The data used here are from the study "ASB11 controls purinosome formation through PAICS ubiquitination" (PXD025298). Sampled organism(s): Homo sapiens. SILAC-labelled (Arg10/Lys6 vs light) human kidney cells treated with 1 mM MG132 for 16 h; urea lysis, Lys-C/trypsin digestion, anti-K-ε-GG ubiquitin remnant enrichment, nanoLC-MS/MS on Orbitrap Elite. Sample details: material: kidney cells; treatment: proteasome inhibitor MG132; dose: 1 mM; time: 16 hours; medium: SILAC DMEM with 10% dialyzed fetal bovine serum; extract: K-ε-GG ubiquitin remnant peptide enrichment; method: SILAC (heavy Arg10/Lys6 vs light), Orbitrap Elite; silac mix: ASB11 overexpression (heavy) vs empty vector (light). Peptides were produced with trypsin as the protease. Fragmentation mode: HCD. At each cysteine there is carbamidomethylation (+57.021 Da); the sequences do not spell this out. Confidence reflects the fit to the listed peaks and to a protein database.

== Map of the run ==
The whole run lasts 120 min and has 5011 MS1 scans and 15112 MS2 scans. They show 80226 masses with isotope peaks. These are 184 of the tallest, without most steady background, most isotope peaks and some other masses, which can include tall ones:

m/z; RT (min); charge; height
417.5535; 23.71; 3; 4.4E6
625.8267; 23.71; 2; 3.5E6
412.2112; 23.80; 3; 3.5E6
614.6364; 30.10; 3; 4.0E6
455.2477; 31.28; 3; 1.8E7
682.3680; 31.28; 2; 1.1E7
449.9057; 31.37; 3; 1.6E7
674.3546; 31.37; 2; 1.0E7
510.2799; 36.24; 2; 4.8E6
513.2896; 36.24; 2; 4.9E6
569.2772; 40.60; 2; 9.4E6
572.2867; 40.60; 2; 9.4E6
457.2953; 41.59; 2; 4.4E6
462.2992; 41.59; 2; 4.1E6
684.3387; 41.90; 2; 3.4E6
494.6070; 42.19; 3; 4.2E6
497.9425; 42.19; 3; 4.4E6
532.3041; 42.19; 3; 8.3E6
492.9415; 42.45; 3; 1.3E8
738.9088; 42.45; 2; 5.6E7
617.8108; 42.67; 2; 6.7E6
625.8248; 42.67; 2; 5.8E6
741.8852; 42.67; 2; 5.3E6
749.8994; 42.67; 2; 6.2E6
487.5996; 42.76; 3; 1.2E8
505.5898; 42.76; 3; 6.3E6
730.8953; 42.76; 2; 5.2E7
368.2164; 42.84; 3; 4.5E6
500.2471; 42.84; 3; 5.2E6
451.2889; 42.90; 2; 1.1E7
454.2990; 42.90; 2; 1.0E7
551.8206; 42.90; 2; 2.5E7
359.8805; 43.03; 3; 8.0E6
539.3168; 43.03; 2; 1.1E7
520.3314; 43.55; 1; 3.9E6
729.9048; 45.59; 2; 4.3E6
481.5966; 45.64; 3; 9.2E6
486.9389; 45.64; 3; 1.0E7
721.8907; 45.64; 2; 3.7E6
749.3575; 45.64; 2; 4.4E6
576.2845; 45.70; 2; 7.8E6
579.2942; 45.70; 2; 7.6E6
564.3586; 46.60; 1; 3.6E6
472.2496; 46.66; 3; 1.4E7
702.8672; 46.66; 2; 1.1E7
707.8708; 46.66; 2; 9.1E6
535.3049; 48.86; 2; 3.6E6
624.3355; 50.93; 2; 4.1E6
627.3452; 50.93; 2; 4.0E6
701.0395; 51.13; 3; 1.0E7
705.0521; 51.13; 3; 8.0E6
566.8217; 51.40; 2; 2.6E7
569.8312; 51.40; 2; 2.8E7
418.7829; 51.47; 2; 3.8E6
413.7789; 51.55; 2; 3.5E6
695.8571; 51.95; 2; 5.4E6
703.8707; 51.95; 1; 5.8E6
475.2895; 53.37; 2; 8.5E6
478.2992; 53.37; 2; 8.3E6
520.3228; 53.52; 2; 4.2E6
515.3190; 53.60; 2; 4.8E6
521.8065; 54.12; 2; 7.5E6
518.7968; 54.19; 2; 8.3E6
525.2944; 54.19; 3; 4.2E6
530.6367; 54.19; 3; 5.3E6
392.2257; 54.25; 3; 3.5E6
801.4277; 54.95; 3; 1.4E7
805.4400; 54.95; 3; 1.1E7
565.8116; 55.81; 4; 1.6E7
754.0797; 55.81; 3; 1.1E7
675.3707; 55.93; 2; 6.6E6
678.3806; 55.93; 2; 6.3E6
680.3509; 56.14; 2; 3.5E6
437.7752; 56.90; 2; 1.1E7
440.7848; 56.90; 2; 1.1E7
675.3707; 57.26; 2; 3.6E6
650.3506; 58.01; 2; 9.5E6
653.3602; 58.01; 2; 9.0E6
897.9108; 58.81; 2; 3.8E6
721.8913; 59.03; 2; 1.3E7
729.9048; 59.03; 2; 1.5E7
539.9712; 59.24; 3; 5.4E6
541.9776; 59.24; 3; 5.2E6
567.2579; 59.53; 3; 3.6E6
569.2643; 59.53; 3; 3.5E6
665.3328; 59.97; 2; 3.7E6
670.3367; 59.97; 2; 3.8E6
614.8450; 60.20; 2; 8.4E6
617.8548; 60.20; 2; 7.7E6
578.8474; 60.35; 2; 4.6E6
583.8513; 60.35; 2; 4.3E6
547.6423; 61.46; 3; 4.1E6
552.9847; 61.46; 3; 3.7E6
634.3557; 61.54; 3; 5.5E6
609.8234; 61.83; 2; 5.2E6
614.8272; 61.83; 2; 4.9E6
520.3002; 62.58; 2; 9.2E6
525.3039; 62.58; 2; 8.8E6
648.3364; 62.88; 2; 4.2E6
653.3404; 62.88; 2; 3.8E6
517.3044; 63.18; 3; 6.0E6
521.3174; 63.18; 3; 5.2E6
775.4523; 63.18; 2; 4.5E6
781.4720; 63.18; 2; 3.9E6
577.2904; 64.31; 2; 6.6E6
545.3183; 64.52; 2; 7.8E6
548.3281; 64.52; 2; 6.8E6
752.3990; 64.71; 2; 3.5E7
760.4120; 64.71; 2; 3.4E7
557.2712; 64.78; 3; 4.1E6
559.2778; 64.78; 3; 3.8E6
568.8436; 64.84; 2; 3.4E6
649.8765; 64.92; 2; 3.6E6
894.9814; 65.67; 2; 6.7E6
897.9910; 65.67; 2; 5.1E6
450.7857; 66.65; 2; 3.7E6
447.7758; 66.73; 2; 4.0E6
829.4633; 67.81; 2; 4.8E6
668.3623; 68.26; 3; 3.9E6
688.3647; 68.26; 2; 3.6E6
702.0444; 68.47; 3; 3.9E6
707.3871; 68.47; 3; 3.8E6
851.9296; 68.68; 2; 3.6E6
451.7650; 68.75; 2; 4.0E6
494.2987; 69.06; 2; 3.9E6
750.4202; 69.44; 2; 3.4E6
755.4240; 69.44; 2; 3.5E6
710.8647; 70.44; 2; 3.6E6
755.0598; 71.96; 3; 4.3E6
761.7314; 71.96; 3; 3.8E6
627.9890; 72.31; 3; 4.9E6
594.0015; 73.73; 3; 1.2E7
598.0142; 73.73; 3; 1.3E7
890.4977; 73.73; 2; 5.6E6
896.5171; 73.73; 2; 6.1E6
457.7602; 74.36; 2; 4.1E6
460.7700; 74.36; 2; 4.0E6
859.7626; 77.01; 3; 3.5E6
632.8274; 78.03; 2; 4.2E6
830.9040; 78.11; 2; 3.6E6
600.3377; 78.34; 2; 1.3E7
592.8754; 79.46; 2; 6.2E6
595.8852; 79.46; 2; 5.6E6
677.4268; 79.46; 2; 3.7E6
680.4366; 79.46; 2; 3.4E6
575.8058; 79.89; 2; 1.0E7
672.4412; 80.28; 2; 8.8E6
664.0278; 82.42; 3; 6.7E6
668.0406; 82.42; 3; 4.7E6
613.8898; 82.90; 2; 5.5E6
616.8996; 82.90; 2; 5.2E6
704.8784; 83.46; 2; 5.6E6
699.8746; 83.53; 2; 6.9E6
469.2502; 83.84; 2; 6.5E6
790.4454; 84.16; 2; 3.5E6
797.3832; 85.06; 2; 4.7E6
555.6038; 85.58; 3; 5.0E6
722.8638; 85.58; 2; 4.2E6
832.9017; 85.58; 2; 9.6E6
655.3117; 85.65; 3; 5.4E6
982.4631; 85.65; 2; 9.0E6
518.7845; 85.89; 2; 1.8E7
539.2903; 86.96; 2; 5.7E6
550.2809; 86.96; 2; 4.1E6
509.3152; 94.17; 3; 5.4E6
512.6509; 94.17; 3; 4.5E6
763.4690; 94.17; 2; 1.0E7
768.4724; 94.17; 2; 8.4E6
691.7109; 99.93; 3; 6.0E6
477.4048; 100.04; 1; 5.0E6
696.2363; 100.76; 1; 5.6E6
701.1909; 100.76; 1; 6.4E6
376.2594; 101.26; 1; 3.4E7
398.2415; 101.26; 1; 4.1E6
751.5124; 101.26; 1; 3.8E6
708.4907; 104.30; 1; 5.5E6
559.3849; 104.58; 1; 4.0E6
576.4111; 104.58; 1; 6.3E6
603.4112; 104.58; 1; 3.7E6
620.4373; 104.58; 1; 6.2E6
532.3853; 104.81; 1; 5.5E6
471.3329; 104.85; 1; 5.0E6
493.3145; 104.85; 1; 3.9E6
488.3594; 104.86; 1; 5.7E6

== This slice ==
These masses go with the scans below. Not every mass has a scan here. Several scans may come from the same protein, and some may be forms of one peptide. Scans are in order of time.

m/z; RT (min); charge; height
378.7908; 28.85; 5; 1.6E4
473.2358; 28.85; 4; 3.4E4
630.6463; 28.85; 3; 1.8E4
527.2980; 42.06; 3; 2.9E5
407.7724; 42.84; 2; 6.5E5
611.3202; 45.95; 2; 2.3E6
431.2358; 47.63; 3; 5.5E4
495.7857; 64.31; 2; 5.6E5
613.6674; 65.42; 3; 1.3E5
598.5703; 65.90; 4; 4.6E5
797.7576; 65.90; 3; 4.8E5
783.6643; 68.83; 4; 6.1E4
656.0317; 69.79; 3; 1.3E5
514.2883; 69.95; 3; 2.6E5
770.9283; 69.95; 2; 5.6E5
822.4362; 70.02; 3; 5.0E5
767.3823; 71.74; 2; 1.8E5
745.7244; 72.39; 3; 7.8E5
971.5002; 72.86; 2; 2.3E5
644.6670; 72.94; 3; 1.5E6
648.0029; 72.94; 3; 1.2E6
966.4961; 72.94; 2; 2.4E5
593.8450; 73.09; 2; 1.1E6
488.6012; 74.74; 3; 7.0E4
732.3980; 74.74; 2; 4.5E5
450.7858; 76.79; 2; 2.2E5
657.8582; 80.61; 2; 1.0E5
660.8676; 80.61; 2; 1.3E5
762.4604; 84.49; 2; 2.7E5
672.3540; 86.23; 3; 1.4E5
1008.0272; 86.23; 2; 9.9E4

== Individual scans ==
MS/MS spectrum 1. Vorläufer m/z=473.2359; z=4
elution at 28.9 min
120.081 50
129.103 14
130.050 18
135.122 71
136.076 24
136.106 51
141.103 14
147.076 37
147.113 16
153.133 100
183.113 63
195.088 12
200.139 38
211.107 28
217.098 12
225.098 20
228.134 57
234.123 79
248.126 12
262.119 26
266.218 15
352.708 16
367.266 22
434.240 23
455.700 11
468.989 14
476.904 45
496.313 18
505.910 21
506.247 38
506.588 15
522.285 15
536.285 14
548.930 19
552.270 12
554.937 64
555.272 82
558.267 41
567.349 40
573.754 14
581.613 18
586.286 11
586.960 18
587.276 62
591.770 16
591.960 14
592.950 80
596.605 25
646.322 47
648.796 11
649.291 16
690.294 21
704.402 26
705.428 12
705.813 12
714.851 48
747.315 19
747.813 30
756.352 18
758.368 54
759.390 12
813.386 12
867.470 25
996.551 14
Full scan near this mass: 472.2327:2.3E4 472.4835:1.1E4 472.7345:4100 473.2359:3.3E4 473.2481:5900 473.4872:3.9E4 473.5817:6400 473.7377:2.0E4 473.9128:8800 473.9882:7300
Top candidate: LNFSHGTHEYHAETIK[+6.0201]
Estimated probability: 0.99
What each peak is:
153.133,y1
266.218,y2
367.266,y3
496.313,y4
567.349,y5
704.402,y6
352.708,y6(2+)
867.470,y7
434.240,y7(2+)
646.322,y11(2+)
714.851,y12(2+)
476.904,y12(3+)
758.368,y13(2+)
505.910,y13(3+)
554.937,y14(3+)
592.950,y15(3+)
228.134,b2
135.122,y1-H2O
136.106,y1-NH3
211.107,b2-NH3
200.139,a2
195.088,internal HG
225.098,internal SH
234.123,internal NF-CO
262.119,internal NF
120.081,imm. F
136.076,imm. Y
506.247,y13(3+) M+1
506.588,y13(3+) M+2
555.272,y14(3+) M+1

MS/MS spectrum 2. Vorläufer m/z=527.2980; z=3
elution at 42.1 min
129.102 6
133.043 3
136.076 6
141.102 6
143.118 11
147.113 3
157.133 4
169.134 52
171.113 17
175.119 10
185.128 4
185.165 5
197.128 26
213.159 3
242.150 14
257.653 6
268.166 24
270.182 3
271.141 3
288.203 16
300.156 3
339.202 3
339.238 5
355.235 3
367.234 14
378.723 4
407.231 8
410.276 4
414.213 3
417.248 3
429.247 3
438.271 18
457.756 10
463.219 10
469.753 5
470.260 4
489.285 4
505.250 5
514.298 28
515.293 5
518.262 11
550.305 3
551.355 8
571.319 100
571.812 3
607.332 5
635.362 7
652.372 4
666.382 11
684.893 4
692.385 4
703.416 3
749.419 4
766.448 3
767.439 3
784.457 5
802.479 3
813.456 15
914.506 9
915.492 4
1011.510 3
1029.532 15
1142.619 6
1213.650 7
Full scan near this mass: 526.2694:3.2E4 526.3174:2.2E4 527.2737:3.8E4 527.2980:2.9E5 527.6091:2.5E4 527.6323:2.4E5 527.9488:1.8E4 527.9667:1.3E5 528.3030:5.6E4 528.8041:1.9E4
Top candidate: PVAVALDTK[+114.0429]GPEIR
Estimated probability: 0.99
What each peak is:
175.119,y1
288.203,y2
417.248,y3
514.298,y4
257.653,y4(2+)
571.319,y5
813.456,y6
407.231,y6(2+)
914.506,y7
457.756,y7(2+)
1029.532,y8
1142.619,y9
571.812,y9(2+)
1213.650,y10
607.332,y10(2+)
692.385,y12(2+)
197.128,b2
268.166,b3
367.234,b4
438.271,b5
551.355,b6
666.382,b7
749.419,b8-H2O
169.134,a2
339.238,a4
410.276,a5
143.118,internal VA-CO
157.133,internal AL-CO
171.113,internal VA
185.128,internal AL
242.150,internal AVA
270.182,internal VAV
300.156,internal ALD
355.235,internal AVAL
515.293,y4 M+1

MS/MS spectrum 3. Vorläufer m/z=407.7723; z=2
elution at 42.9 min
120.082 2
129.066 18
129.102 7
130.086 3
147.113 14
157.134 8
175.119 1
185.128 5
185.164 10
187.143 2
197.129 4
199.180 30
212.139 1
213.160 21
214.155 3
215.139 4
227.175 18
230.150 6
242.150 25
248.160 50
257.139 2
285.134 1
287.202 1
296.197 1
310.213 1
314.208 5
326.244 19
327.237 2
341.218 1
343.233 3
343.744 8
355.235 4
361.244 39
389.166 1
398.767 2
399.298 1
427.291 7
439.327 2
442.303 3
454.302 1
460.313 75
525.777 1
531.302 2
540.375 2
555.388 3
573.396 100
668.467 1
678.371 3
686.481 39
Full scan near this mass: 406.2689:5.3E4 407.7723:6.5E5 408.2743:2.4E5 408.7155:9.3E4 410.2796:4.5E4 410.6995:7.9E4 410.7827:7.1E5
Top candidate: GAIIVLTK
Estimated probability: 0.99
What each peak is:
147.113,y1
248.160,y2
361.244,y3
460.313,y4
573.396,y5
287.202,y5(2+)
686.481,y6
343.744,y6(2+)
129.066,b2
242.150,b3
355.235,b4
454.302,b5
129.102,y1-H2O
130.086,y1-NH3
230.150,y2-H2O
343.233,y3-H2O
442.303,y4-H2O
555.388,y5-H2O
668.467,y6-H2O
214.155,a3
327.237,a4
398.767,p-H2O(2+)
157.134,internal AI-CO
185.128,internal AI
185.164,internal IV-CO
187.143,internal LT-CO
197.129,internal LT-H2O
199.180,internal II-CO
213.160,internal IV
215.139,internal LT
227.175,internal II
296.197,internal VLT-H2O
314.208,internal VLT
326.244,internal IIV
427.291,internal IVLT
439.327,internal IIVL

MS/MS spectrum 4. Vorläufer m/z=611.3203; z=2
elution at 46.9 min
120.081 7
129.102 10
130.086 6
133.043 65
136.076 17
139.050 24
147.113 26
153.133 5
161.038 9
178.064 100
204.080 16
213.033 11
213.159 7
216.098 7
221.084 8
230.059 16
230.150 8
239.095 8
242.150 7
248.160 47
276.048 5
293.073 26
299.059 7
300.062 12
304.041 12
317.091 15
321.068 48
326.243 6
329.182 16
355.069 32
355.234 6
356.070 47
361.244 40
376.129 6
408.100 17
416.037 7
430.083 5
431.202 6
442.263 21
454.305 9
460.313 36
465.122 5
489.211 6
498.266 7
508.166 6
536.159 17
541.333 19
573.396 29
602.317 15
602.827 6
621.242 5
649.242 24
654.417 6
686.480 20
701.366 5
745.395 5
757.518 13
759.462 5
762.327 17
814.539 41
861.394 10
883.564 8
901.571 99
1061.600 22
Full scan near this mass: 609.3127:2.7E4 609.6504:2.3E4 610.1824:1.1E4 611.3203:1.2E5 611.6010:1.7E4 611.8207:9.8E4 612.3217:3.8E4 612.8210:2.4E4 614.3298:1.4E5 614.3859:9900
Compared with scan 3, this peptide measures about 407.10 Da heavier. The peaks in common include scan 3's y1, y2, y3, y4, y5 and y6. Moved by the same mass: that scan's b2 to 536.159 (b5 here), b3 to 649.242 (b6 here), b4 to 762.327 (b7 here), b5 to 861.394 (b8 here).
Top candidate: CCSGAIIVLTK
Estimated probability: 0.99
What each peak is:
147.113,y1
248.160,y2
361.244,y3
460.313,y4
573.396,y5
686.480,y6
757.518,y7
814.539,y8
901.571,y9
1061.600,y10
321.068,b2
408.100,b3
465.122,b4
536.159,b5
649.242,b6
762.327,b7
861.394,b8
129.102,y1-H2O
130.086,y1-NH3
230.150,y2-H2O
883.564,y9-H2O
133.043,a1
293.073,a2
508.166,a5
621.242,a6
602.317,p-H2O(2+)
213.159,internal IV
216.098,internal SGA
242.150,internal GAI
326.243,internal IIV
329.182,internal SGAI
355.234,internal GAII
376.129,internal CSGA
602.827,p-H2O(2+) M+1

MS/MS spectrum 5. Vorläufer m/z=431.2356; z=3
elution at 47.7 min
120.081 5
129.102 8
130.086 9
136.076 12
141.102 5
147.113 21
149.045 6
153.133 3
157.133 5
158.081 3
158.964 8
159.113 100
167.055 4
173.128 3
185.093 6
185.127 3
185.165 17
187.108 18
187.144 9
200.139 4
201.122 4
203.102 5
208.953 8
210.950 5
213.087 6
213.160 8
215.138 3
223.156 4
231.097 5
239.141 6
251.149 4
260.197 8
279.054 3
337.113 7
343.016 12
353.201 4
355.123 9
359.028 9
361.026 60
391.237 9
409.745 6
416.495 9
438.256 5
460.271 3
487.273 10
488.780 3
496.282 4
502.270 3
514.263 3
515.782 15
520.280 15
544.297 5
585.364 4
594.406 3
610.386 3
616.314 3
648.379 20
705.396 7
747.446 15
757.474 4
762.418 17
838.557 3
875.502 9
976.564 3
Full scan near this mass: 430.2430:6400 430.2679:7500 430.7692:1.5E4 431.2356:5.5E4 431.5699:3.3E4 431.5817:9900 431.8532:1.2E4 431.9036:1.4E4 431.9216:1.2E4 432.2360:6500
Top candidate: SVETLK[+114.0429]EMIK
Estimated probability: 0.99
What each peak is:
147.113,y1
260.197,y2
391.237,y3
520.280,y4
762.418,y5
875.502,y6
438.256,y6(2+)
488.780,y7(2+)
187.108,b2
129.102,y1-H2O
130.086,y1-NH3
502.270,y4-H2O
544.297,y8-H2O(2+)
159.113,a2
616.314,internal LK[+114.0429]EM

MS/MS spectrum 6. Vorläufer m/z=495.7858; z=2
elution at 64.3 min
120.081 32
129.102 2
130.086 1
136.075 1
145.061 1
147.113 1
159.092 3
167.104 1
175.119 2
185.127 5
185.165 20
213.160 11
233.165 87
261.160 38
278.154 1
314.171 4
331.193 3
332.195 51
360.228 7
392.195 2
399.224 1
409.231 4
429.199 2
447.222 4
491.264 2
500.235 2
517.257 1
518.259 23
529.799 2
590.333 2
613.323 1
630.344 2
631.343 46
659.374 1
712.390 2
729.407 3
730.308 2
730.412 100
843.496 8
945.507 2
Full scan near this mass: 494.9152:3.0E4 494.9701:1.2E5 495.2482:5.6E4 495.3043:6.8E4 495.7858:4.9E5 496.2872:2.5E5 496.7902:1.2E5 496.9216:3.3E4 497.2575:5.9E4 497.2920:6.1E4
Top candidate: FIVIADFR[+10.0083]
Estimated probability: 0.99
What each peak is:
185.127,y1
332.195,y2
447.222,y3
518.259,y4
631.343,y5
730.412,y6
843.496,y7
261.160,b2
360.228,b3
659.374,b6
233.165,a2
185.165,internal IV-CO
213.160,internal IV
399.224,internal VIAD
120.081,imm. F

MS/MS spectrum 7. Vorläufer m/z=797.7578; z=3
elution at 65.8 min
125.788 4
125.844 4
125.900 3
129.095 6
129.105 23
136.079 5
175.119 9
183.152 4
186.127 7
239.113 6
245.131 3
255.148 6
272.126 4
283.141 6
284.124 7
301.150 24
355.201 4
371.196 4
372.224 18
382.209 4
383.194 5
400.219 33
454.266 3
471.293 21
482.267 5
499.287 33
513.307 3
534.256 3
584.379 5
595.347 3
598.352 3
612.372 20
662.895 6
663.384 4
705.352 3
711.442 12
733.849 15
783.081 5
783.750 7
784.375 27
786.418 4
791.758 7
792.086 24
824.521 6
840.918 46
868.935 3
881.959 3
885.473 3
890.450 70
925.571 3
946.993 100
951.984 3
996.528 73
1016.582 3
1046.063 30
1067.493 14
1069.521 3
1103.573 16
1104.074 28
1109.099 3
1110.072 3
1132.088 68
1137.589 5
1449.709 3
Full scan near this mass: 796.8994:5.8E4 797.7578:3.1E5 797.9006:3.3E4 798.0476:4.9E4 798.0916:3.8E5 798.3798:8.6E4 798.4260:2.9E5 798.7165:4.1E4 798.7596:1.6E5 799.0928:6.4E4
Top candidate: KGDVVIVLTGWRPGSGFTNTMR
Estimated probability: 0.99
What each peak is:
175.119,y1
1067.493,y10
534.256,y10(2+)
733.849,y13(2+)
784.375,y14(2+)
840.918,y15(2+)
890.450,y16(2+)
946.993,y17(2+)
996.528,y18(2+)
1046.063,y19(2+)
1103.573,y20(2+)
1132.088,y21(2+)
186.127,b2
301.150,b3
400.219,b4
499.287,b5
612.372,b6
711.442,b7
824.521,b8
925.571,b9
662.895,b12(2+)
283.141,b3-H2O
284.124,b3-NH3
382.209,b4-H2O
383.194,b4-NH3
595.347,b6-NH3
372.224,a4
471.293,a5
584.379,a6
791.758,p-H2O(3+)
792.086,p-NH3(3+)
272.126,internal GDV
371.196,internal GDVV
1104.074,y20(2+) M+1

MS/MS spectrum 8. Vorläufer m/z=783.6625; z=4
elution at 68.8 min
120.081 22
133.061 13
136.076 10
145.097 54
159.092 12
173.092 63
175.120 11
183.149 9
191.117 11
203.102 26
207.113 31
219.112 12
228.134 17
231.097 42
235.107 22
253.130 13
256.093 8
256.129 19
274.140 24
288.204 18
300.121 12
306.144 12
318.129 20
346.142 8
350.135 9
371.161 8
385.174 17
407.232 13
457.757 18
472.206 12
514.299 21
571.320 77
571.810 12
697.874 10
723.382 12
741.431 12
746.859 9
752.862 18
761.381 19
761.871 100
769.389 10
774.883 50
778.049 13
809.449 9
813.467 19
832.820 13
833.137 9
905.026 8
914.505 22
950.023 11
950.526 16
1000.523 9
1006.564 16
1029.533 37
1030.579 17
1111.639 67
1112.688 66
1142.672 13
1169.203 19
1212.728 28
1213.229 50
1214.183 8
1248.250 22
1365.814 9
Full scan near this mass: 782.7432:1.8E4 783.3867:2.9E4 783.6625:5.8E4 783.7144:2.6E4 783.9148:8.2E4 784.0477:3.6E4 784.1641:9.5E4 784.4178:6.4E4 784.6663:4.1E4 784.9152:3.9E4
Compared with scan 2, this peptide measures about 1551.75 Da heavier. Shared peaks include that scan's y4, y5, y6, y6(2+), y7, y7(2+), y8 and y9(2+).
Top candidate: TATESFASDPILYRPVAVALDTK[+114.0429]GPEIR
Estimated probability: 0.90
What each peak is:
175.120,y1
288.204,y2
514.299,y4
571.320,y5
813.467,y6
407.232,y6(2+)
914.505,y7
457.757,y7(2+)
1029.533,y8
571.810,y9(2+)
950.023,y16(2+)
1006.564,y17(2+)
1111.639,y19(2+)
741.431,y19(3+)
173.092,b2
274.140,b3
256.129,b3-H2O
385.174,b4-H2O
472.206,b5-H2O
145.097,a2
191.117,internal FA-CO
203.102,internal TE-CO
207.113,internal SF-CO
219.112,internal FA
231.097,internal TE
235.107,internal SF
300.121,internal SDP
306.144,internal SFA
318.129,internal TES
371.161,internal ASDP
120.081,imm. F
136.076,imm. Y
950.526,y16(2+) M+1

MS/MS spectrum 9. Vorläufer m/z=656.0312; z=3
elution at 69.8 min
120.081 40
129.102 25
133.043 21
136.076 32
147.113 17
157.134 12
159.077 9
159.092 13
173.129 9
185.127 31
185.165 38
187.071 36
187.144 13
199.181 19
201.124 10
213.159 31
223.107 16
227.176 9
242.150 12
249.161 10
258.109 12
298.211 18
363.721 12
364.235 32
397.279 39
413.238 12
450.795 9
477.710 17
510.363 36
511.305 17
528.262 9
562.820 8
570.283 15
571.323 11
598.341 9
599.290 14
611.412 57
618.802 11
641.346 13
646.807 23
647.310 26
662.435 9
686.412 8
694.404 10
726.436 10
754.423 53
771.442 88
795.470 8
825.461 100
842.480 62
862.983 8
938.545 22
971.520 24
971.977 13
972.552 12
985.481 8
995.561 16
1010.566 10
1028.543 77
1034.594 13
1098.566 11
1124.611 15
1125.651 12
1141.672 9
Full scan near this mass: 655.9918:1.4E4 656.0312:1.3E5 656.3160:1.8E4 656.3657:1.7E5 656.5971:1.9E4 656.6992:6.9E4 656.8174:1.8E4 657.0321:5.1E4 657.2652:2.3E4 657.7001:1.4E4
Top candidate: LIHFSGVALGEACTIVLR[+10.0083]
Estimated probability: 0.99
What each peak is:
185.127,y1
298.211,y2
397.279,y3
510.363,y4
611.412,y5
771.442,y6
842.480,y7
971.520,y8
1028.543,y9
571.323,y10(2+)
227.176,b2
364.235,b3
511.305,b4
598.341,b5
754.423,b7
825.461,b8
413.238,b8(2+)
938.545,b9
995.561,b10
1124.611,b11
199.181,a2
726.436,a7
159.077,internal GE-CO
185.165,internal IV-CO
187.071,internal GE
213.159,internal IV
242.150,internal ALG
258.109,internal GEA
120.081,imm. F
133.043,imm. C(cam)

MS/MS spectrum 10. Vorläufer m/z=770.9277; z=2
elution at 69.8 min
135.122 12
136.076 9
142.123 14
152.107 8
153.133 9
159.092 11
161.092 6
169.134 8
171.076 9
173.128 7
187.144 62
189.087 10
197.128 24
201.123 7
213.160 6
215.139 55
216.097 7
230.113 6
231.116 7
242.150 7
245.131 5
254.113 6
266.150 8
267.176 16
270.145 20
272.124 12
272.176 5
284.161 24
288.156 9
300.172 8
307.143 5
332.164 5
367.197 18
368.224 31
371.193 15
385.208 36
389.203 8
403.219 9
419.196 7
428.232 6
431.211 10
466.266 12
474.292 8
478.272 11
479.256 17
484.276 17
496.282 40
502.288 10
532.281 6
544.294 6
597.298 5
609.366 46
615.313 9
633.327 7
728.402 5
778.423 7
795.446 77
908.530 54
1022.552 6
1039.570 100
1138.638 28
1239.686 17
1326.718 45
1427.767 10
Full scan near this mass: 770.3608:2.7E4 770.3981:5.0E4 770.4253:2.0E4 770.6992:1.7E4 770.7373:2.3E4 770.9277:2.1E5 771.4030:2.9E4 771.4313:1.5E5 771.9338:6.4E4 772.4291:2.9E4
Top candidate: LTSTVMLWLQTNK[+6.0201]
Estimated probability: 0.99
What each peak is:
153.133,y1
267.176,y2
368.224,y3
496.282,y4
609.366,y5
795.446,y6
908.530,y7
1039.570,y8
1138.638,y9
1239.686,y10
1326.718,y11
1427.767,y12
215.139,b2
403.219,b4
502.288,b5
633.327,b6
135.122,y1-H2O
478.272,y4-H2O
479.256,y4-NH3
778.423,y6-NH3
1022.552,y8-NH3
197.128,b2-H2O
284.161,b3-H2O
385.208,b4-H2O
484.276,b5-H2O
615.313,b6-H2O
728.402,b7-H2O
187.144,a2
474.292,a5
161.092,internal TS-CO
171.076,internal TS-H2O
173.128,internal TV-CO
189.087,internal TS
201.123,internal TV
216.097,internal TN
230.113,internal QT
231.116,internal VM
242.150,internal LQ
245.131,internal ML
270.145,internal STV-H2O
272.176,internal LW-CO
288.156,internal STV
300.172,internal LW
332.164,internal TVM
389.203,internal TSTV
419.196,internal STVM
428.232,internal WLQ
431.211,internal MLW
544.294,internal MLWL
159.092,imm. W

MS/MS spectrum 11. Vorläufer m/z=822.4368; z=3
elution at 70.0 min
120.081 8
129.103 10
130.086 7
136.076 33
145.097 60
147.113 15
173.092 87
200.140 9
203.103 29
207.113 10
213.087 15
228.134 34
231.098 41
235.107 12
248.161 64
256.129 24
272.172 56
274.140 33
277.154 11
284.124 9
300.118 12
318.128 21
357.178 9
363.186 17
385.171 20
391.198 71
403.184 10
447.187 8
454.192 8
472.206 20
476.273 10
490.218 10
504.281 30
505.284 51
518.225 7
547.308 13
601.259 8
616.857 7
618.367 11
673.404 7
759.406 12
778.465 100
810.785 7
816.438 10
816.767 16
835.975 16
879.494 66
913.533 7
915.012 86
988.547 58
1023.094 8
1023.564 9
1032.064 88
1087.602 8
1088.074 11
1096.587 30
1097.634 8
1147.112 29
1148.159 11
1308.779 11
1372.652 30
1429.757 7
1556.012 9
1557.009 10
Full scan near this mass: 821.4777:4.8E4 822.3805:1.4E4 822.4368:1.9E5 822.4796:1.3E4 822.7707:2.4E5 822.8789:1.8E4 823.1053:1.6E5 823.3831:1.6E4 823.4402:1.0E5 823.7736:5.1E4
Against scan 8, this peptide measures about 666.33 Da lighter. The peaks in common include that scan's b2 and b3. Moved by the same mass, divided by the ion's charge: that scan's y16(2+) to 616.857 (y11(2+) here), y17(2+) to 673.404 (y12(2+) here), y19(2+) to 778.465 (y14(2+) here).
Top candidate: TATESFASDPILYRPVAVALDTK
Estimated probability: 0.99
What each peak is:
147.113,y1
248.161,y2
363.186,y3
476.273,y4
547.308,y5
913.533,y9
616.857,y11(2+)
673.404,y12(2+)
778.465,y14(2+)
835.975,y15(2+)
879.494,y16(2+)
915.012,y17(2+)
988.547,y18(2+)
1032.064,y19(2+)
1096.587,y20(2+)
1147.112,y21(2+)
173.092,b2
274.140,b3
403.184,b4
490.218,b5
129.103,y1-H2O
130.086,y1-NH3
1088.074,y20-NH3(2+)
256.129,b3-H2O
385.171,b4-H2O
472.206,b5-H2O
145.097,a2
816.438,p-H2O(3+)
816.767,p-NH3(3+)
203.103,internal TE-CO
207.113,internal SF-CO
213.087,internal DP
231.098,internal TE
235.107,internal SF
277.154,internal LY
300.118,internal SDP
318.128,internal TES
120.081,imm. F
136.076,imm. Y

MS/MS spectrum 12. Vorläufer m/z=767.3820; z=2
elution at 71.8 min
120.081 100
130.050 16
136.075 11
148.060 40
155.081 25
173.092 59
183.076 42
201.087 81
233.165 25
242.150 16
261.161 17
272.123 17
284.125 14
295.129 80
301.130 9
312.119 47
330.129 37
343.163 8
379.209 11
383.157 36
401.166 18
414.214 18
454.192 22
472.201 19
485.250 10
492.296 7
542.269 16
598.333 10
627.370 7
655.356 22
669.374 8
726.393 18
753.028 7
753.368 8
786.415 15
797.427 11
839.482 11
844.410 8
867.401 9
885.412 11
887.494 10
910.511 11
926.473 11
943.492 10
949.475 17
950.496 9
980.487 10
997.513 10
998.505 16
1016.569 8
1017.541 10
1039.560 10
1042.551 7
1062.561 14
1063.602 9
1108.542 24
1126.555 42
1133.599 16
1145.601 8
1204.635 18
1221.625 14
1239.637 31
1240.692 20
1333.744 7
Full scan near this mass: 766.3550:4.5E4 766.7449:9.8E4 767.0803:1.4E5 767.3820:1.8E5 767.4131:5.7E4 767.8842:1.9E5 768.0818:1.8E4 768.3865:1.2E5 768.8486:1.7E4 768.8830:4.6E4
Top candidate: EAEAAIYHLQLFE
Estimated probability: 0.99
What each peak is:
148.060,y1
295.129,y2
786.415,y6
949.475,y7
1062.561,y8
1133.599,y9
1204.635,y10
201.087,b2
330.129,b3
401.166,b4
472.201,b5
885.412,b8
1126.555,b10
1239.637,b11
130.050,y1-H2O
183.076,b2-H2O
312.119,b3-H2O
383.157,b4-H2O
454.192,b5-H2O
867.401,b8-H2O
980.487,b9-H2O
1108.542,b10-H2O
1221.625,b11-H2O
173.092,a2
233.165,internal LF-CO
242.150,internal LQ
261.161,internal LF
272.123,internal AEA
301.130,internal YH
343.163,internal AEAA
379.209,internal HLQ
414.214,internal IYH
485.250,internal AIYH
492.296,internal HLQL
542.269,internal YHLQ
120.081,imm. F
136.075,imm. Y

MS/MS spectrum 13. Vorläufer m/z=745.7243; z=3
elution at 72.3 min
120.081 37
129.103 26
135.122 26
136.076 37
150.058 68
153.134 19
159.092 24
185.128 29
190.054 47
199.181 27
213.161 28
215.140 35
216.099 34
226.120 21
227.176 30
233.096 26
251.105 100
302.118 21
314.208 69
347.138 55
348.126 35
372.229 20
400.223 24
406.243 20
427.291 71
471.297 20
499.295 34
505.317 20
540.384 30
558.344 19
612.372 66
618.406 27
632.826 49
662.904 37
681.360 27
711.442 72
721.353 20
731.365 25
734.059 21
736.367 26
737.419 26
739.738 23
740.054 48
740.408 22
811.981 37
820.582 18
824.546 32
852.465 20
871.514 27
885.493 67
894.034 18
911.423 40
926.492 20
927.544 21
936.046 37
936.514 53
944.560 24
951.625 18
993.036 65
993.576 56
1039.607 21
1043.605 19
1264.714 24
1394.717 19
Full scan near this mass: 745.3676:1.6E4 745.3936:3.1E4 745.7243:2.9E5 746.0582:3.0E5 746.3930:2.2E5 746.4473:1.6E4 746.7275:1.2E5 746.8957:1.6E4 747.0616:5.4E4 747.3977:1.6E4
Relative to scan 7, this peptide measures about 156.10 Da lighter. Shared peaks include scan 7's b4, b5, b6, b7 and b12(2+).
Top candidate: KGDVVIVLTGWRPGSGFTNTM
Estimated probability: 0.99
What each peak is:
150.058,y1
251.105,y2
911.423,y9
400.223,b4
499.295,b5
612.372,b6
711.442,b7
824.546,b8
662.904,b12(2+)
811.981,b16(2+)
885.493,b17(2+)
936.046,b18(2+)
993.036,b19(2+)
1043.605,b20(2+)
233.096,y2-H2O
347.138,y3-H2O
348.126,y3-NH3
927.544,b18-NH3(2+)
372.229,a4
471.297,a5
739.738,p-H2O(3+)
740.054,p-NH3(3+)
213.161,internal VI
215.140,internal LT
216.099,internal TN
314.208,internal VLT
427.291,internal IVLT
120.081,imm. F
159.092,imm. W

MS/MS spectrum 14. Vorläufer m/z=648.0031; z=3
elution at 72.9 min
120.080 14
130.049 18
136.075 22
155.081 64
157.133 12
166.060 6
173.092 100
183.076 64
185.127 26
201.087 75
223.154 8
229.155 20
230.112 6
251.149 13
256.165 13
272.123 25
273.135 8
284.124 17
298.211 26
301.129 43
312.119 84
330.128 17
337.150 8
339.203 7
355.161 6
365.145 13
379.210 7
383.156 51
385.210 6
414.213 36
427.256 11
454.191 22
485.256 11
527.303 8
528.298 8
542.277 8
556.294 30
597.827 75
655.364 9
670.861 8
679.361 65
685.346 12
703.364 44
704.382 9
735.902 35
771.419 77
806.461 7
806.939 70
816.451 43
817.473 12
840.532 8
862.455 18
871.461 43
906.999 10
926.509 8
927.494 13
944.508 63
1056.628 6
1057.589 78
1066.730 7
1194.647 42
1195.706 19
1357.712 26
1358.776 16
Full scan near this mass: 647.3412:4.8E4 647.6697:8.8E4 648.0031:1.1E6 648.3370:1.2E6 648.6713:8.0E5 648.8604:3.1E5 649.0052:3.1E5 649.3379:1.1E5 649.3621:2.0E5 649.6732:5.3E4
Compared with scan 12, the neutral mass is about 408.24 Da heavier. Shared peaks include scan 12's b2 and b3. Shifted by that mass: that scan's y1 to 556.294 (y4 here), y2 to 703.364 (y5 here), y6 to 1194.647 (y9 here), y7 to 1357.712 (y10 here).
Top candidate: EAEAAIYHLQLFEELR[+10.0083]
Estimated probability: 0.99
What each peak is:
185.127,y1
298.211,y2
427.256,y3
556.294,y4
703.364,y5
816.451,y6
944.508,y7
1057.589,y8
1194.647,y9
597.827,y9(2+)
1357.712,y10
679.361,y10(2+)
735.902,y11(2+)
771.419,y12(2+)
806.939,y13(2+)
871.461,y14(2+)
201.087,b2
330.128,b3
862.455,y14-H2O(2+)
183.076,b2-H2O
312.119,b3-H2O
383.156,b4-H2O
454.191,b5-H2O
173.092,a2
223.154,internal HL-CO
251.149,internal HL
256.165,internal AAI
272.123,internal AEA
273.135,internal YH-CO
301.129,internal YH
379.210,internal HLQ
385.210,internal EAAI
414.213,internal IYH
485.256,internal AIYH
527.303,internal IYHL
542.277,internal YHLQ
120.080,imm. F
136.075,imm. Y

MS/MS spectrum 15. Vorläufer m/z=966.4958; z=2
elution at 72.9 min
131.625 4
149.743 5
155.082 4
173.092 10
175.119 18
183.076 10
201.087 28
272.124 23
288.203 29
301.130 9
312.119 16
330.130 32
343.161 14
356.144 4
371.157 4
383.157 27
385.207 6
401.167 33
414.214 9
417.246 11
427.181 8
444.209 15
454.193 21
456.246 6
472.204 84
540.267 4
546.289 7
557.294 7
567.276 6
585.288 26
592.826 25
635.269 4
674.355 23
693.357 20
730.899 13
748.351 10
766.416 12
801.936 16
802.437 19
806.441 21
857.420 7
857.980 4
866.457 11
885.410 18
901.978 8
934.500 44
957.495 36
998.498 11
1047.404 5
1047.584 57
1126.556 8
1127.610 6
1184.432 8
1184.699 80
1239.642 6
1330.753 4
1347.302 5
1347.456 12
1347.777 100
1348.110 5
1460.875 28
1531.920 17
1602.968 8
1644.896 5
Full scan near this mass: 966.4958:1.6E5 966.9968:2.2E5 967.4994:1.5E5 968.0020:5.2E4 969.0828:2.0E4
Relative to scan 14, the neutral mass is about 10.01 Da lighter. The peaks in common include scan 14's b2 and b3. Moved by the same mass: that scan's y1 to 175.119, y2 to 288.203, y3 to 417.246, y4 to 546.289, y5 to 693.357.
Top candidate: EAEAAIYHLQLFEELR
Estimated probability: 0.99
What each peak is:
175.119,y1
288.203,y2
417.246,y3
546.289,y4
693.357,y5
806.441,y6
934.500,y7
1047.584,y8
592.826,y9(2+)
674.355,y10(2+)
730.899,y11(2+)
766.416,y12(2+)
801.936,y13(2+)
866.457,y14(2+)
901.978,y15(2+)
201.087,b2
330.130,b3
401.167,b4
472.204,b5
585.288,b6
748.351,b7
885.410,b8
998.498,b9
1126.556,b10
1239.642,b11
183.076,b2-H2O
312.119,b3-H2O
383.157,b4-H2O
454.193,b5-H2O
567.276,b6-H2O
173.092,a2
444.209,a5
557.294,a6
857.420,a8
957.495,p-H2O(2+)
272.124,internal AEA
301.130,internal YH
343.161,internal AEAA
385.207,internal EAAI
414.214,internal IYH
802.437,y13(2+) M+1

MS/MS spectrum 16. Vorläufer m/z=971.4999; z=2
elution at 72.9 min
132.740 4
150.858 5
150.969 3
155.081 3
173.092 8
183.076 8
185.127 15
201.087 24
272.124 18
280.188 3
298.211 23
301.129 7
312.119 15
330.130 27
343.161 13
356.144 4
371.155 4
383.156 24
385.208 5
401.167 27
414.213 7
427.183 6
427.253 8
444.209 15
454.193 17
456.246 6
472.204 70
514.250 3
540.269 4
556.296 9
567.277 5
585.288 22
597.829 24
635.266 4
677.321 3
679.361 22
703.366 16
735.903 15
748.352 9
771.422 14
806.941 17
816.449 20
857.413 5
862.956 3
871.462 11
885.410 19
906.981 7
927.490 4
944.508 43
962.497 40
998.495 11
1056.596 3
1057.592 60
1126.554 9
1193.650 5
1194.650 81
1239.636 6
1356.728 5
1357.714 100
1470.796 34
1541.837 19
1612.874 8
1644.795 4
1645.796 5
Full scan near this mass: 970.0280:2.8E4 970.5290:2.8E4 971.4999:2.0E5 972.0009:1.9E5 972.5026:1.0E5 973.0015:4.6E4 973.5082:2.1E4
Same neutral mass as scan 14, at another charge and at about the same time. Shared peaks include that scan's y9, y9(2+), y10, y10(2+), y11(2+), y12(2+), y13(2+) and y14(2+).
Top candidate: EAEAAIYHLQLFEELR[+10.0083]
Estimated probability: 0.99
What each peak is:
185.127,y1
298.211,y2
427.253,y3
556.296,y4
703.366,y5
816.449,y6
944.508,y7
1057.592,y8
1194.650,y9
597.829,y9(2+)
1357.714,y10
679.361,y10(2+)
1470.796,y11
735.903,y11(2+)
1541.837,y12
771.422,y12(2+)
1612.874,y13
806.941,y13(2+)
871.462,y14(2+)
906.981,y15(2+)
201.087,b2
330.130,b3
401.167,b4
472.204,b5
585.288,b6
748.352,b7
885.410,b8
998.495,b9
1126.554,b10
1239.636,b11
1644.795,b14
927.490,y7-NH3
183.076,b2-H2O
312.119,b3-H2O
383.156,b4-H2O
454.193,b5-H2O
567.277,b6-H2O
173.092,a2
444.209,a5
857.413,a8
962.497,p-H2O(2+)
272.124,internal AEA
301.129,internal YH
343.161,internal AEAA
385.208,internal EAAI
414.213,internal IYH
1645.796,b14 M+1

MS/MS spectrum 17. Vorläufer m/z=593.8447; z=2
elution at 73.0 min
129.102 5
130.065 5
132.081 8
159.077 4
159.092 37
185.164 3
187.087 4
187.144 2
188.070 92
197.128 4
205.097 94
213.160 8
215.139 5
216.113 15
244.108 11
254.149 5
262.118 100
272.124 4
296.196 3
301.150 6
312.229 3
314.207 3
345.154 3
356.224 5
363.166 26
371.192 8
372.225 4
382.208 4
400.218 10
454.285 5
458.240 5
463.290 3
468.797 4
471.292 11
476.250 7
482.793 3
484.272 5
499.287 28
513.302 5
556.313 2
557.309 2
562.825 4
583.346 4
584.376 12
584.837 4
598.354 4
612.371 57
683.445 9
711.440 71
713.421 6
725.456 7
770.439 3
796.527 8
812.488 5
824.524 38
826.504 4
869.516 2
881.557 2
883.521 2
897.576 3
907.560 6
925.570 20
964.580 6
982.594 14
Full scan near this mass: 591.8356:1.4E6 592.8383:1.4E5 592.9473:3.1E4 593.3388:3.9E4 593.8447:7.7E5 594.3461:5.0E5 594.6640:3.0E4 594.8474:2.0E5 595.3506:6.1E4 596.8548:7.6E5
Against scan 13, the neutral mass is about 1048.48 Da lighter. Recurring here: scan 13's b4, b5, b6 and b7.
Top candidate: KGDVVIVLTGW
Estimated probability: 0.99
What each peak is:
205.097,y1
262.118,y2
363.166,y3
476.250,y4
301.150,b3
400.218,b4
499.287,b5
612.371,b6
711.440,b7
356.224,b7(2+)
824.524,b8
925.570,b9
463.290,b9(2+)
982.594,b10
187.087,y1-H2O
244.108,y2-H2O
345.154,y3-H2O
458.240,y4-H2O
557.309,y5-H2O
382.208,b4-H2O
907.560,b9-H2O
454.285,b9-H2O(2+)
964.580,b10-H2O
482.793,b10-H2O(2+)
372.225,a4
471.292,a5
584.376,a6
683.445,a7
796.527,a8
897.576,a9
584.837,p-H2O(2+)
159.077,internal TG
185.164,internal VI-CO
187.144,internal LT-CO
197.128,internal LT-H2O
213.160,internal VI
215.139,internal LT
272.124,internal GDV
296.196,internal VLT-H2O
312.229,internal VVI
314.207,internal VLT
371.192,internal GDVV
159.092,imm. W

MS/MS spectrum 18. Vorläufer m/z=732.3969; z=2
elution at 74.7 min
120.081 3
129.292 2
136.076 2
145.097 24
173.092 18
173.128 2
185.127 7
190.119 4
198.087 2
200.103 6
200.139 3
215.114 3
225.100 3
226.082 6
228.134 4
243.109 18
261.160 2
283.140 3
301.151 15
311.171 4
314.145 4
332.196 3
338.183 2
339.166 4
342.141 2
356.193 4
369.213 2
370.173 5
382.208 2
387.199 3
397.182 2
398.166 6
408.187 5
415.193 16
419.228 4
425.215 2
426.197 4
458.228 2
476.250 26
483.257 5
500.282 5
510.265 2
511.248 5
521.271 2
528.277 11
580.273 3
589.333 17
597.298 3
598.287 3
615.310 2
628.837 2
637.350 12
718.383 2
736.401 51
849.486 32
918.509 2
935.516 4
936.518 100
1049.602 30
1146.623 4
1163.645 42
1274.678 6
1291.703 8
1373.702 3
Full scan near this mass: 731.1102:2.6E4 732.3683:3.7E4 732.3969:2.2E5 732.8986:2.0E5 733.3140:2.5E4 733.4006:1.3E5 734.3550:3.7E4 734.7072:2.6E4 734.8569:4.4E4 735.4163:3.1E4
Top candidate: TAQNLSIFLGSFR[+10.0083]
Estimated probability: 0.99
What each peak is:
185.127,y1
332.196,y2
419.228,y3
476.250,y4
589.333,y5
736.401,y6
849.486,y7
936.518,y8
1049.602,y9
1163.645,y10
1291.703,y11
173.092,b2
301.151,b3
415.193,b4
528.277,b5
615.310,b6
918.509,y8-H2O
1146.623,y10-NH3
1274.678,y11-NH3
637.350,y11-H2O(2+)
283.140,b3-H2O
397.182,b4-H2O
398.166,b4-NH3
510.265,b5-H2O
511.248,b5-NH3
597.298,b6-H2O
598.287,b6-NH3
145.097,a2
387.199,a4
500.282,a5
200.103,internal AQ
200.139,internal NL-CO
215.114,internal QN-CO
228.134,internal NL
243.109,internal QN
261.160,internal IF
314.145,internal AQN
356.193,internal QNL
120.081,imm. F

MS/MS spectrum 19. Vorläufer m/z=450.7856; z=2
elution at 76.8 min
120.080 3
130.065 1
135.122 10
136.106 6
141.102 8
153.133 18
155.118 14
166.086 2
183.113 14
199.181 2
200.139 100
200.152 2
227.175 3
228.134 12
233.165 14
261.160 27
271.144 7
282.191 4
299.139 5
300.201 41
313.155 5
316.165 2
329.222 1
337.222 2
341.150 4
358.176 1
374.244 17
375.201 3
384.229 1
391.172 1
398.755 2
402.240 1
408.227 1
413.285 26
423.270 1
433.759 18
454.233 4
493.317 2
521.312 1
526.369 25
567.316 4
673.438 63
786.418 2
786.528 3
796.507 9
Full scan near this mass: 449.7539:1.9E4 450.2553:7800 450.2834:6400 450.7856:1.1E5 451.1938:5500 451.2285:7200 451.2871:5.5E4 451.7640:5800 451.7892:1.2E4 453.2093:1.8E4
Top candidate: NIFLLFK[+6.0201]
Estimated probability: 0.99
What each peak is:
153.133,y1
300.201,y2
413.285,y3
526.369,y4
673.438,y5
337.222,y5(2+)
786.528,y6
228.134,b2
375.201,b3
135.122,y1-H2O
136.106,y1-NH3
282.191,y2-H2O
358.176,b3-NH3
200.139,a2
199.181,internal LL-CO
227.175,internal LL
233.165,internal IF-CO
261.160,internal IF
374.244,internal IFL
521.312,internal FLLF
120.080,imm. F

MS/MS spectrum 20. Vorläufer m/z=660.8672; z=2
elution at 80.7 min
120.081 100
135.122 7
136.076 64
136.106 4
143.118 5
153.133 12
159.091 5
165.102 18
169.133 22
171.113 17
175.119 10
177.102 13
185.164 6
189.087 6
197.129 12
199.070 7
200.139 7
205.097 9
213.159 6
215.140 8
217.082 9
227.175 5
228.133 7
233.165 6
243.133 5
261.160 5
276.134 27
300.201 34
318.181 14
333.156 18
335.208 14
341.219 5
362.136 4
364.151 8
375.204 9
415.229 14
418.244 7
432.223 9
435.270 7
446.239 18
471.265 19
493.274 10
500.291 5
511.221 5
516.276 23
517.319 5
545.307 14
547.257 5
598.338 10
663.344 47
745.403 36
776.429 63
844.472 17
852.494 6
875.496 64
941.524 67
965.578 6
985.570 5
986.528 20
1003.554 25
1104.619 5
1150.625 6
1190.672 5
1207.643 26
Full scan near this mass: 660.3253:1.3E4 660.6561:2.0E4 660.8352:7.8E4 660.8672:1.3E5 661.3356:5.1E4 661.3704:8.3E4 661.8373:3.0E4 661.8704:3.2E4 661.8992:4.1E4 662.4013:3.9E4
Top candidate: LGFQVIFTDFK[+6.0201]
Estimated probability: 0.99
What each peak is:
153.133,y1
300.201,y2
415.229,y3
516.276,y4
663.344,y5
776.429,y6
875.496,y7
1003.554,y8
1150.625,y9
1207.643,y10
171.113,b2
318.181,b3
446.239,b4
545.307,b5
135.122,y1-H2O
136.106,y1-NH3
986.528,y8-NH3
493.274,y8-H2O(2+)
143.118,a2
418.244,a4
517.319,a5
177.102,internal GF-CO
185.164,internal VI-CO
189.087,internal TD-CO
199.070,internal TD-H2O
200.139,internal QV-CO
205.097,internal GF
213.159,internal VI
217.082,internal TD
228.133,internal QV
233.165,internal IF-CO
261.160,internal IF
276.134,internal FQ
333.156,internal GFQ
341.219,internal QVI
364.151,internal FTD
375.204,internal FQV
432.223,internal GFQV
511.221,internal FTDF
120.081,imm. F

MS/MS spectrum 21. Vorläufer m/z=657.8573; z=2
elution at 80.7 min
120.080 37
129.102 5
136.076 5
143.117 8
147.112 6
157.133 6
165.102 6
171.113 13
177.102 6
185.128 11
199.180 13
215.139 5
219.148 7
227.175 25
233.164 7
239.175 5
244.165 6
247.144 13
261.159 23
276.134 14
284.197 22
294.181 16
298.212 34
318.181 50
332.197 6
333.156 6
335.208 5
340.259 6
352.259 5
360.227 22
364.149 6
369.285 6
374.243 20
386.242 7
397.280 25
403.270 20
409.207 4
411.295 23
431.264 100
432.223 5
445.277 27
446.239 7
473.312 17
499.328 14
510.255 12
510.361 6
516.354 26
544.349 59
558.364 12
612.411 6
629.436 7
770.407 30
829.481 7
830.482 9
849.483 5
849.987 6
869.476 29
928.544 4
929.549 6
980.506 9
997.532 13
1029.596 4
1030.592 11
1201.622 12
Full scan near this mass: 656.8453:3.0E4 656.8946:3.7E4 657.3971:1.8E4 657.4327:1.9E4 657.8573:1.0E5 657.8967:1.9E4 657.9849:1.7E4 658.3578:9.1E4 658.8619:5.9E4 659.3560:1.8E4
Compared with scan 20, this peptide measures about 6.02 Da lighter. Recurring here: scan 20's b2, b3 and b4. Moved by the same mass: that scan's y1 to 147.112, y2 to 294.181, y3 to 409.207, y4 to 510.255, y6 to 770.407.
Top candidate: LGFQVIFTDFK
Estimated probability: 0.99
What each peak is:
147.112,y1
294.181,y2
409.207,y3
510.255,y4
770.407,y6
869.476,y7
997.532,y8
1201.622,y10
171.113,b2
318.181,b3
446.239,b4
129.102,y1-H2O
980.506,y8-NH3
143.117,a2
333.156,internal GFQ
360.227,internal VIF
364.149,internal FTD
432.223,internal GFQV
120.080,imm. F

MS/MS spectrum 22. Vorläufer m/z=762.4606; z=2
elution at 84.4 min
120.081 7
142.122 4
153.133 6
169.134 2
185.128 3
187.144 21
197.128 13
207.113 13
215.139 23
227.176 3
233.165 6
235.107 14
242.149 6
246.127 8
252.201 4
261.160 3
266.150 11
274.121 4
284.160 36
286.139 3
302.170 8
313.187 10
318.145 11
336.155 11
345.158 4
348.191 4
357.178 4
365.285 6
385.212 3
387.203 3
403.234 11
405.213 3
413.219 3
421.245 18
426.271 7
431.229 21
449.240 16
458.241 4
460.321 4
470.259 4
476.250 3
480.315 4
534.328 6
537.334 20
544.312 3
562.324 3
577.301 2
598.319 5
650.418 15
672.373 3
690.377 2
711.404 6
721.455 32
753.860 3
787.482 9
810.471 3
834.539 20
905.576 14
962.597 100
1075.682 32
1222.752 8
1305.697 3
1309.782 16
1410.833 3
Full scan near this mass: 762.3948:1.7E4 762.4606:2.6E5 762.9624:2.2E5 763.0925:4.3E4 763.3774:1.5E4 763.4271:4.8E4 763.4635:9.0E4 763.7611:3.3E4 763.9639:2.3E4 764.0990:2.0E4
Top candidate: LTSFIGAIAIGDLVK[+6.0201]
Estimated probability: 0.99
What each peak is:
153.133,y1
252.201,y2
365.285,y3
480.315,y4
537.334,y5
650.418,y6
721.455,y7
834.539,y8
905.576,y9
962.597,y10
1075.682,y11
1222.752,y12
1309.782,y13
1410.833,y14
215.139,b2
302.170,b3
449.240,b4
562.324,b5
690.377,b7
197.128,b2-H2O
284.160,b3-H2O
431.229,b4-H2O
544.312,b5-H2O
672.373,b7-H2O
187.144,a2
421.245,a4
534.328,a5
185.128,internal AI
207.113,internal SF-CO
233.165,internal FI-CO
235.107,internal SF
242.149,internal IGA
261.160,internal FI
286.139,internal IGD
313.187,internal GAIA
318.145,internal TSF-H2O
336.155,internal TSF
348.191,internal SFI
357.178,internal AIGD
385.212,internal GDLV
405.213,internal SFIG
120.081,imm. F

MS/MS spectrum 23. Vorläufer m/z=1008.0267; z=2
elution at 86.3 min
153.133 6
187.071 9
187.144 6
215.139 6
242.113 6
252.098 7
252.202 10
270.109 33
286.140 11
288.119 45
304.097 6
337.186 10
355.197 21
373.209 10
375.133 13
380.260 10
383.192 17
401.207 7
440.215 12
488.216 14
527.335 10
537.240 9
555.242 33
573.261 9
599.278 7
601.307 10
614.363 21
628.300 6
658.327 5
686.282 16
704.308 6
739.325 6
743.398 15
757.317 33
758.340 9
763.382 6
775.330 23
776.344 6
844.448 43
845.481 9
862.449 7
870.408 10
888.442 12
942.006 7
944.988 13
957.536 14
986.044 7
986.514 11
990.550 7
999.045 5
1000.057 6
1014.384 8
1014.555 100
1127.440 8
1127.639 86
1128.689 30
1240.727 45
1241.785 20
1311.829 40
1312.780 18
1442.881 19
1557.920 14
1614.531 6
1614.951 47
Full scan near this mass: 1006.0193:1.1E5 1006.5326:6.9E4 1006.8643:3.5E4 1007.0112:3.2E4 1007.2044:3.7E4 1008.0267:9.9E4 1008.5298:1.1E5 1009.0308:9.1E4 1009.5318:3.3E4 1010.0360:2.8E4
Top candidate: EGTIGDMAILGITESFQVK[+6.0201]
Estimated probability: 0.99
What each peak is:
153.133,y1
252.202,y2
380.260,y3
527.335,y4
614.363,y5
743.398,y6
844.448,y7
957.536,y8
1014.555,y9
1127.639,y10
1240.727,y11
187.071,b2
288.119,b3
401.207,b4
573.261,b6
775.330,b8
270.109,b3-H2O
383.192,b4-H2O
440.215,b5-H2O
555.242,b6-H2O
686.282,b7-H2O
757.317,b8-H2O
870.408,b9-H2O
373.209,a4
187.144,internal TI-CO
215.139,internal TI
286.140,internal IGD
304.097,internal GDM
375.133,internal GDMA
776.344,b8 M+1

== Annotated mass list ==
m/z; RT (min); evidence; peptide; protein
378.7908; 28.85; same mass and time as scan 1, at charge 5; LNFSHGTHEYHAETIK[+6.0201]; PKM
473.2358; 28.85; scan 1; LNFSHGTHEYHAETIK[+6.0201]; PKM
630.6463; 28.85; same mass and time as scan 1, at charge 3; LNFSHGTHEYHAETIK[+6.0201]; PKM
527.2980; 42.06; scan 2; PVAVALDTK[+114.0429]GPEIR; PKM
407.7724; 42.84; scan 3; GAIIVLTK; PKM
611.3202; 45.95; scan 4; CCSGAIIVLTK; PKM
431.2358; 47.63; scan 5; SVETLK[+114.0429]EMIK; PKM
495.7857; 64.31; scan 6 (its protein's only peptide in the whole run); FIVIADFR[+10.0083]; RPIA (rests on one peptide)
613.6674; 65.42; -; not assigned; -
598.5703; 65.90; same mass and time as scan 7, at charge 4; KGDVVIVLTGWRPGSGFTNTMR; PKM
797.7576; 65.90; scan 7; KGDVVIVLTGWRPGSGFTNTMR; PKM
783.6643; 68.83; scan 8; TATESFASDPILYRPVAVALDTK[+114.0429]GPEIR; PKM
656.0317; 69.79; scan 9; LIHFSGVALGEACTIVLR[+10.0083]; CCT2
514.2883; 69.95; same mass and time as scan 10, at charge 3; LTSTVMLWLQTNK[+6.0201]; CAPZB
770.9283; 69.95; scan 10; LTSTVMLWLQTNK[+6.0201]; CAPZB
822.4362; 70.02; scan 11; TATESFASDPILYRPVAVALDTK; PKM
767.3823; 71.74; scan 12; EAEAAIYHLQLFE; PKM
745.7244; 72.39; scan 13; KGDVVIVLTGWRPGSGFTNTM; PKM
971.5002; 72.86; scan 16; EAEAAIYHLQLFEELR[+10.0083]; PKM
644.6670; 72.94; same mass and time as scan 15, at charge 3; EAEAAIYHLQLFEELR; PKM
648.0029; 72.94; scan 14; EAEAAIYHLQLFEELR[+10.0083]; PKM
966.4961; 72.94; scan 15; EAEAAIYHLQLFEELR; PKM
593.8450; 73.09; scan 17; KGDVVIVLTGW; PKM
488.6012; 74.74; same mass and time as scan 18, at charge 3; TAQNLSIFLGSFR[+10.0083]; DIAPH1
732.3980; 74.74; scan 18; TAQNLSIFLGSFR[+10.0083]; DIAPH1
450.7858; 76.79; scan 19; NIFLLFK[+6.0201]; ADAR
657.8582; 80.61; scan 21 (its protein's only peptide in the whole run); LGFQVIFTDFK; TBPL1 (rests on one peptide)
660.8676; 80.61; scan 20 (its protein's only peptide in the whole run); LGFQVIFTDFK[+6.0201]; TBPL1 (rests on one peptide)
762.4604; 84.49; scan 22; LTSFIGAIAIGDLVK[+6.0201]; CCT2
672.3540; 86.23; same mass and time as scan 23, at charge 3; EGTIGDMAILGITESFQVK[+6.0201]; CCT2
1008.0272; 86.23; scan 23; EGTIGDMAILGITESFQVK[+6.0201]; CCT2

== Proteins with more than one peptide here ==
- Scans 1, 2, 3, 4, 5, 7, 8, 11, 12, 13, 14, 15, 16 and 17: 12 peptides of Pyruvate kinase PKM (PKM, P14618). These scans cover residues 57-66, 74-89, 93-120, 384-399, 423-433 and 505-526 of its 531 residues.
- Scans 9, 22 and 23: 3 peptides of T-complex protein 1 subunit beta (CCT2, P78371). These scans cover residues 26-40, 359-376 and 482-500 of its 535 residues.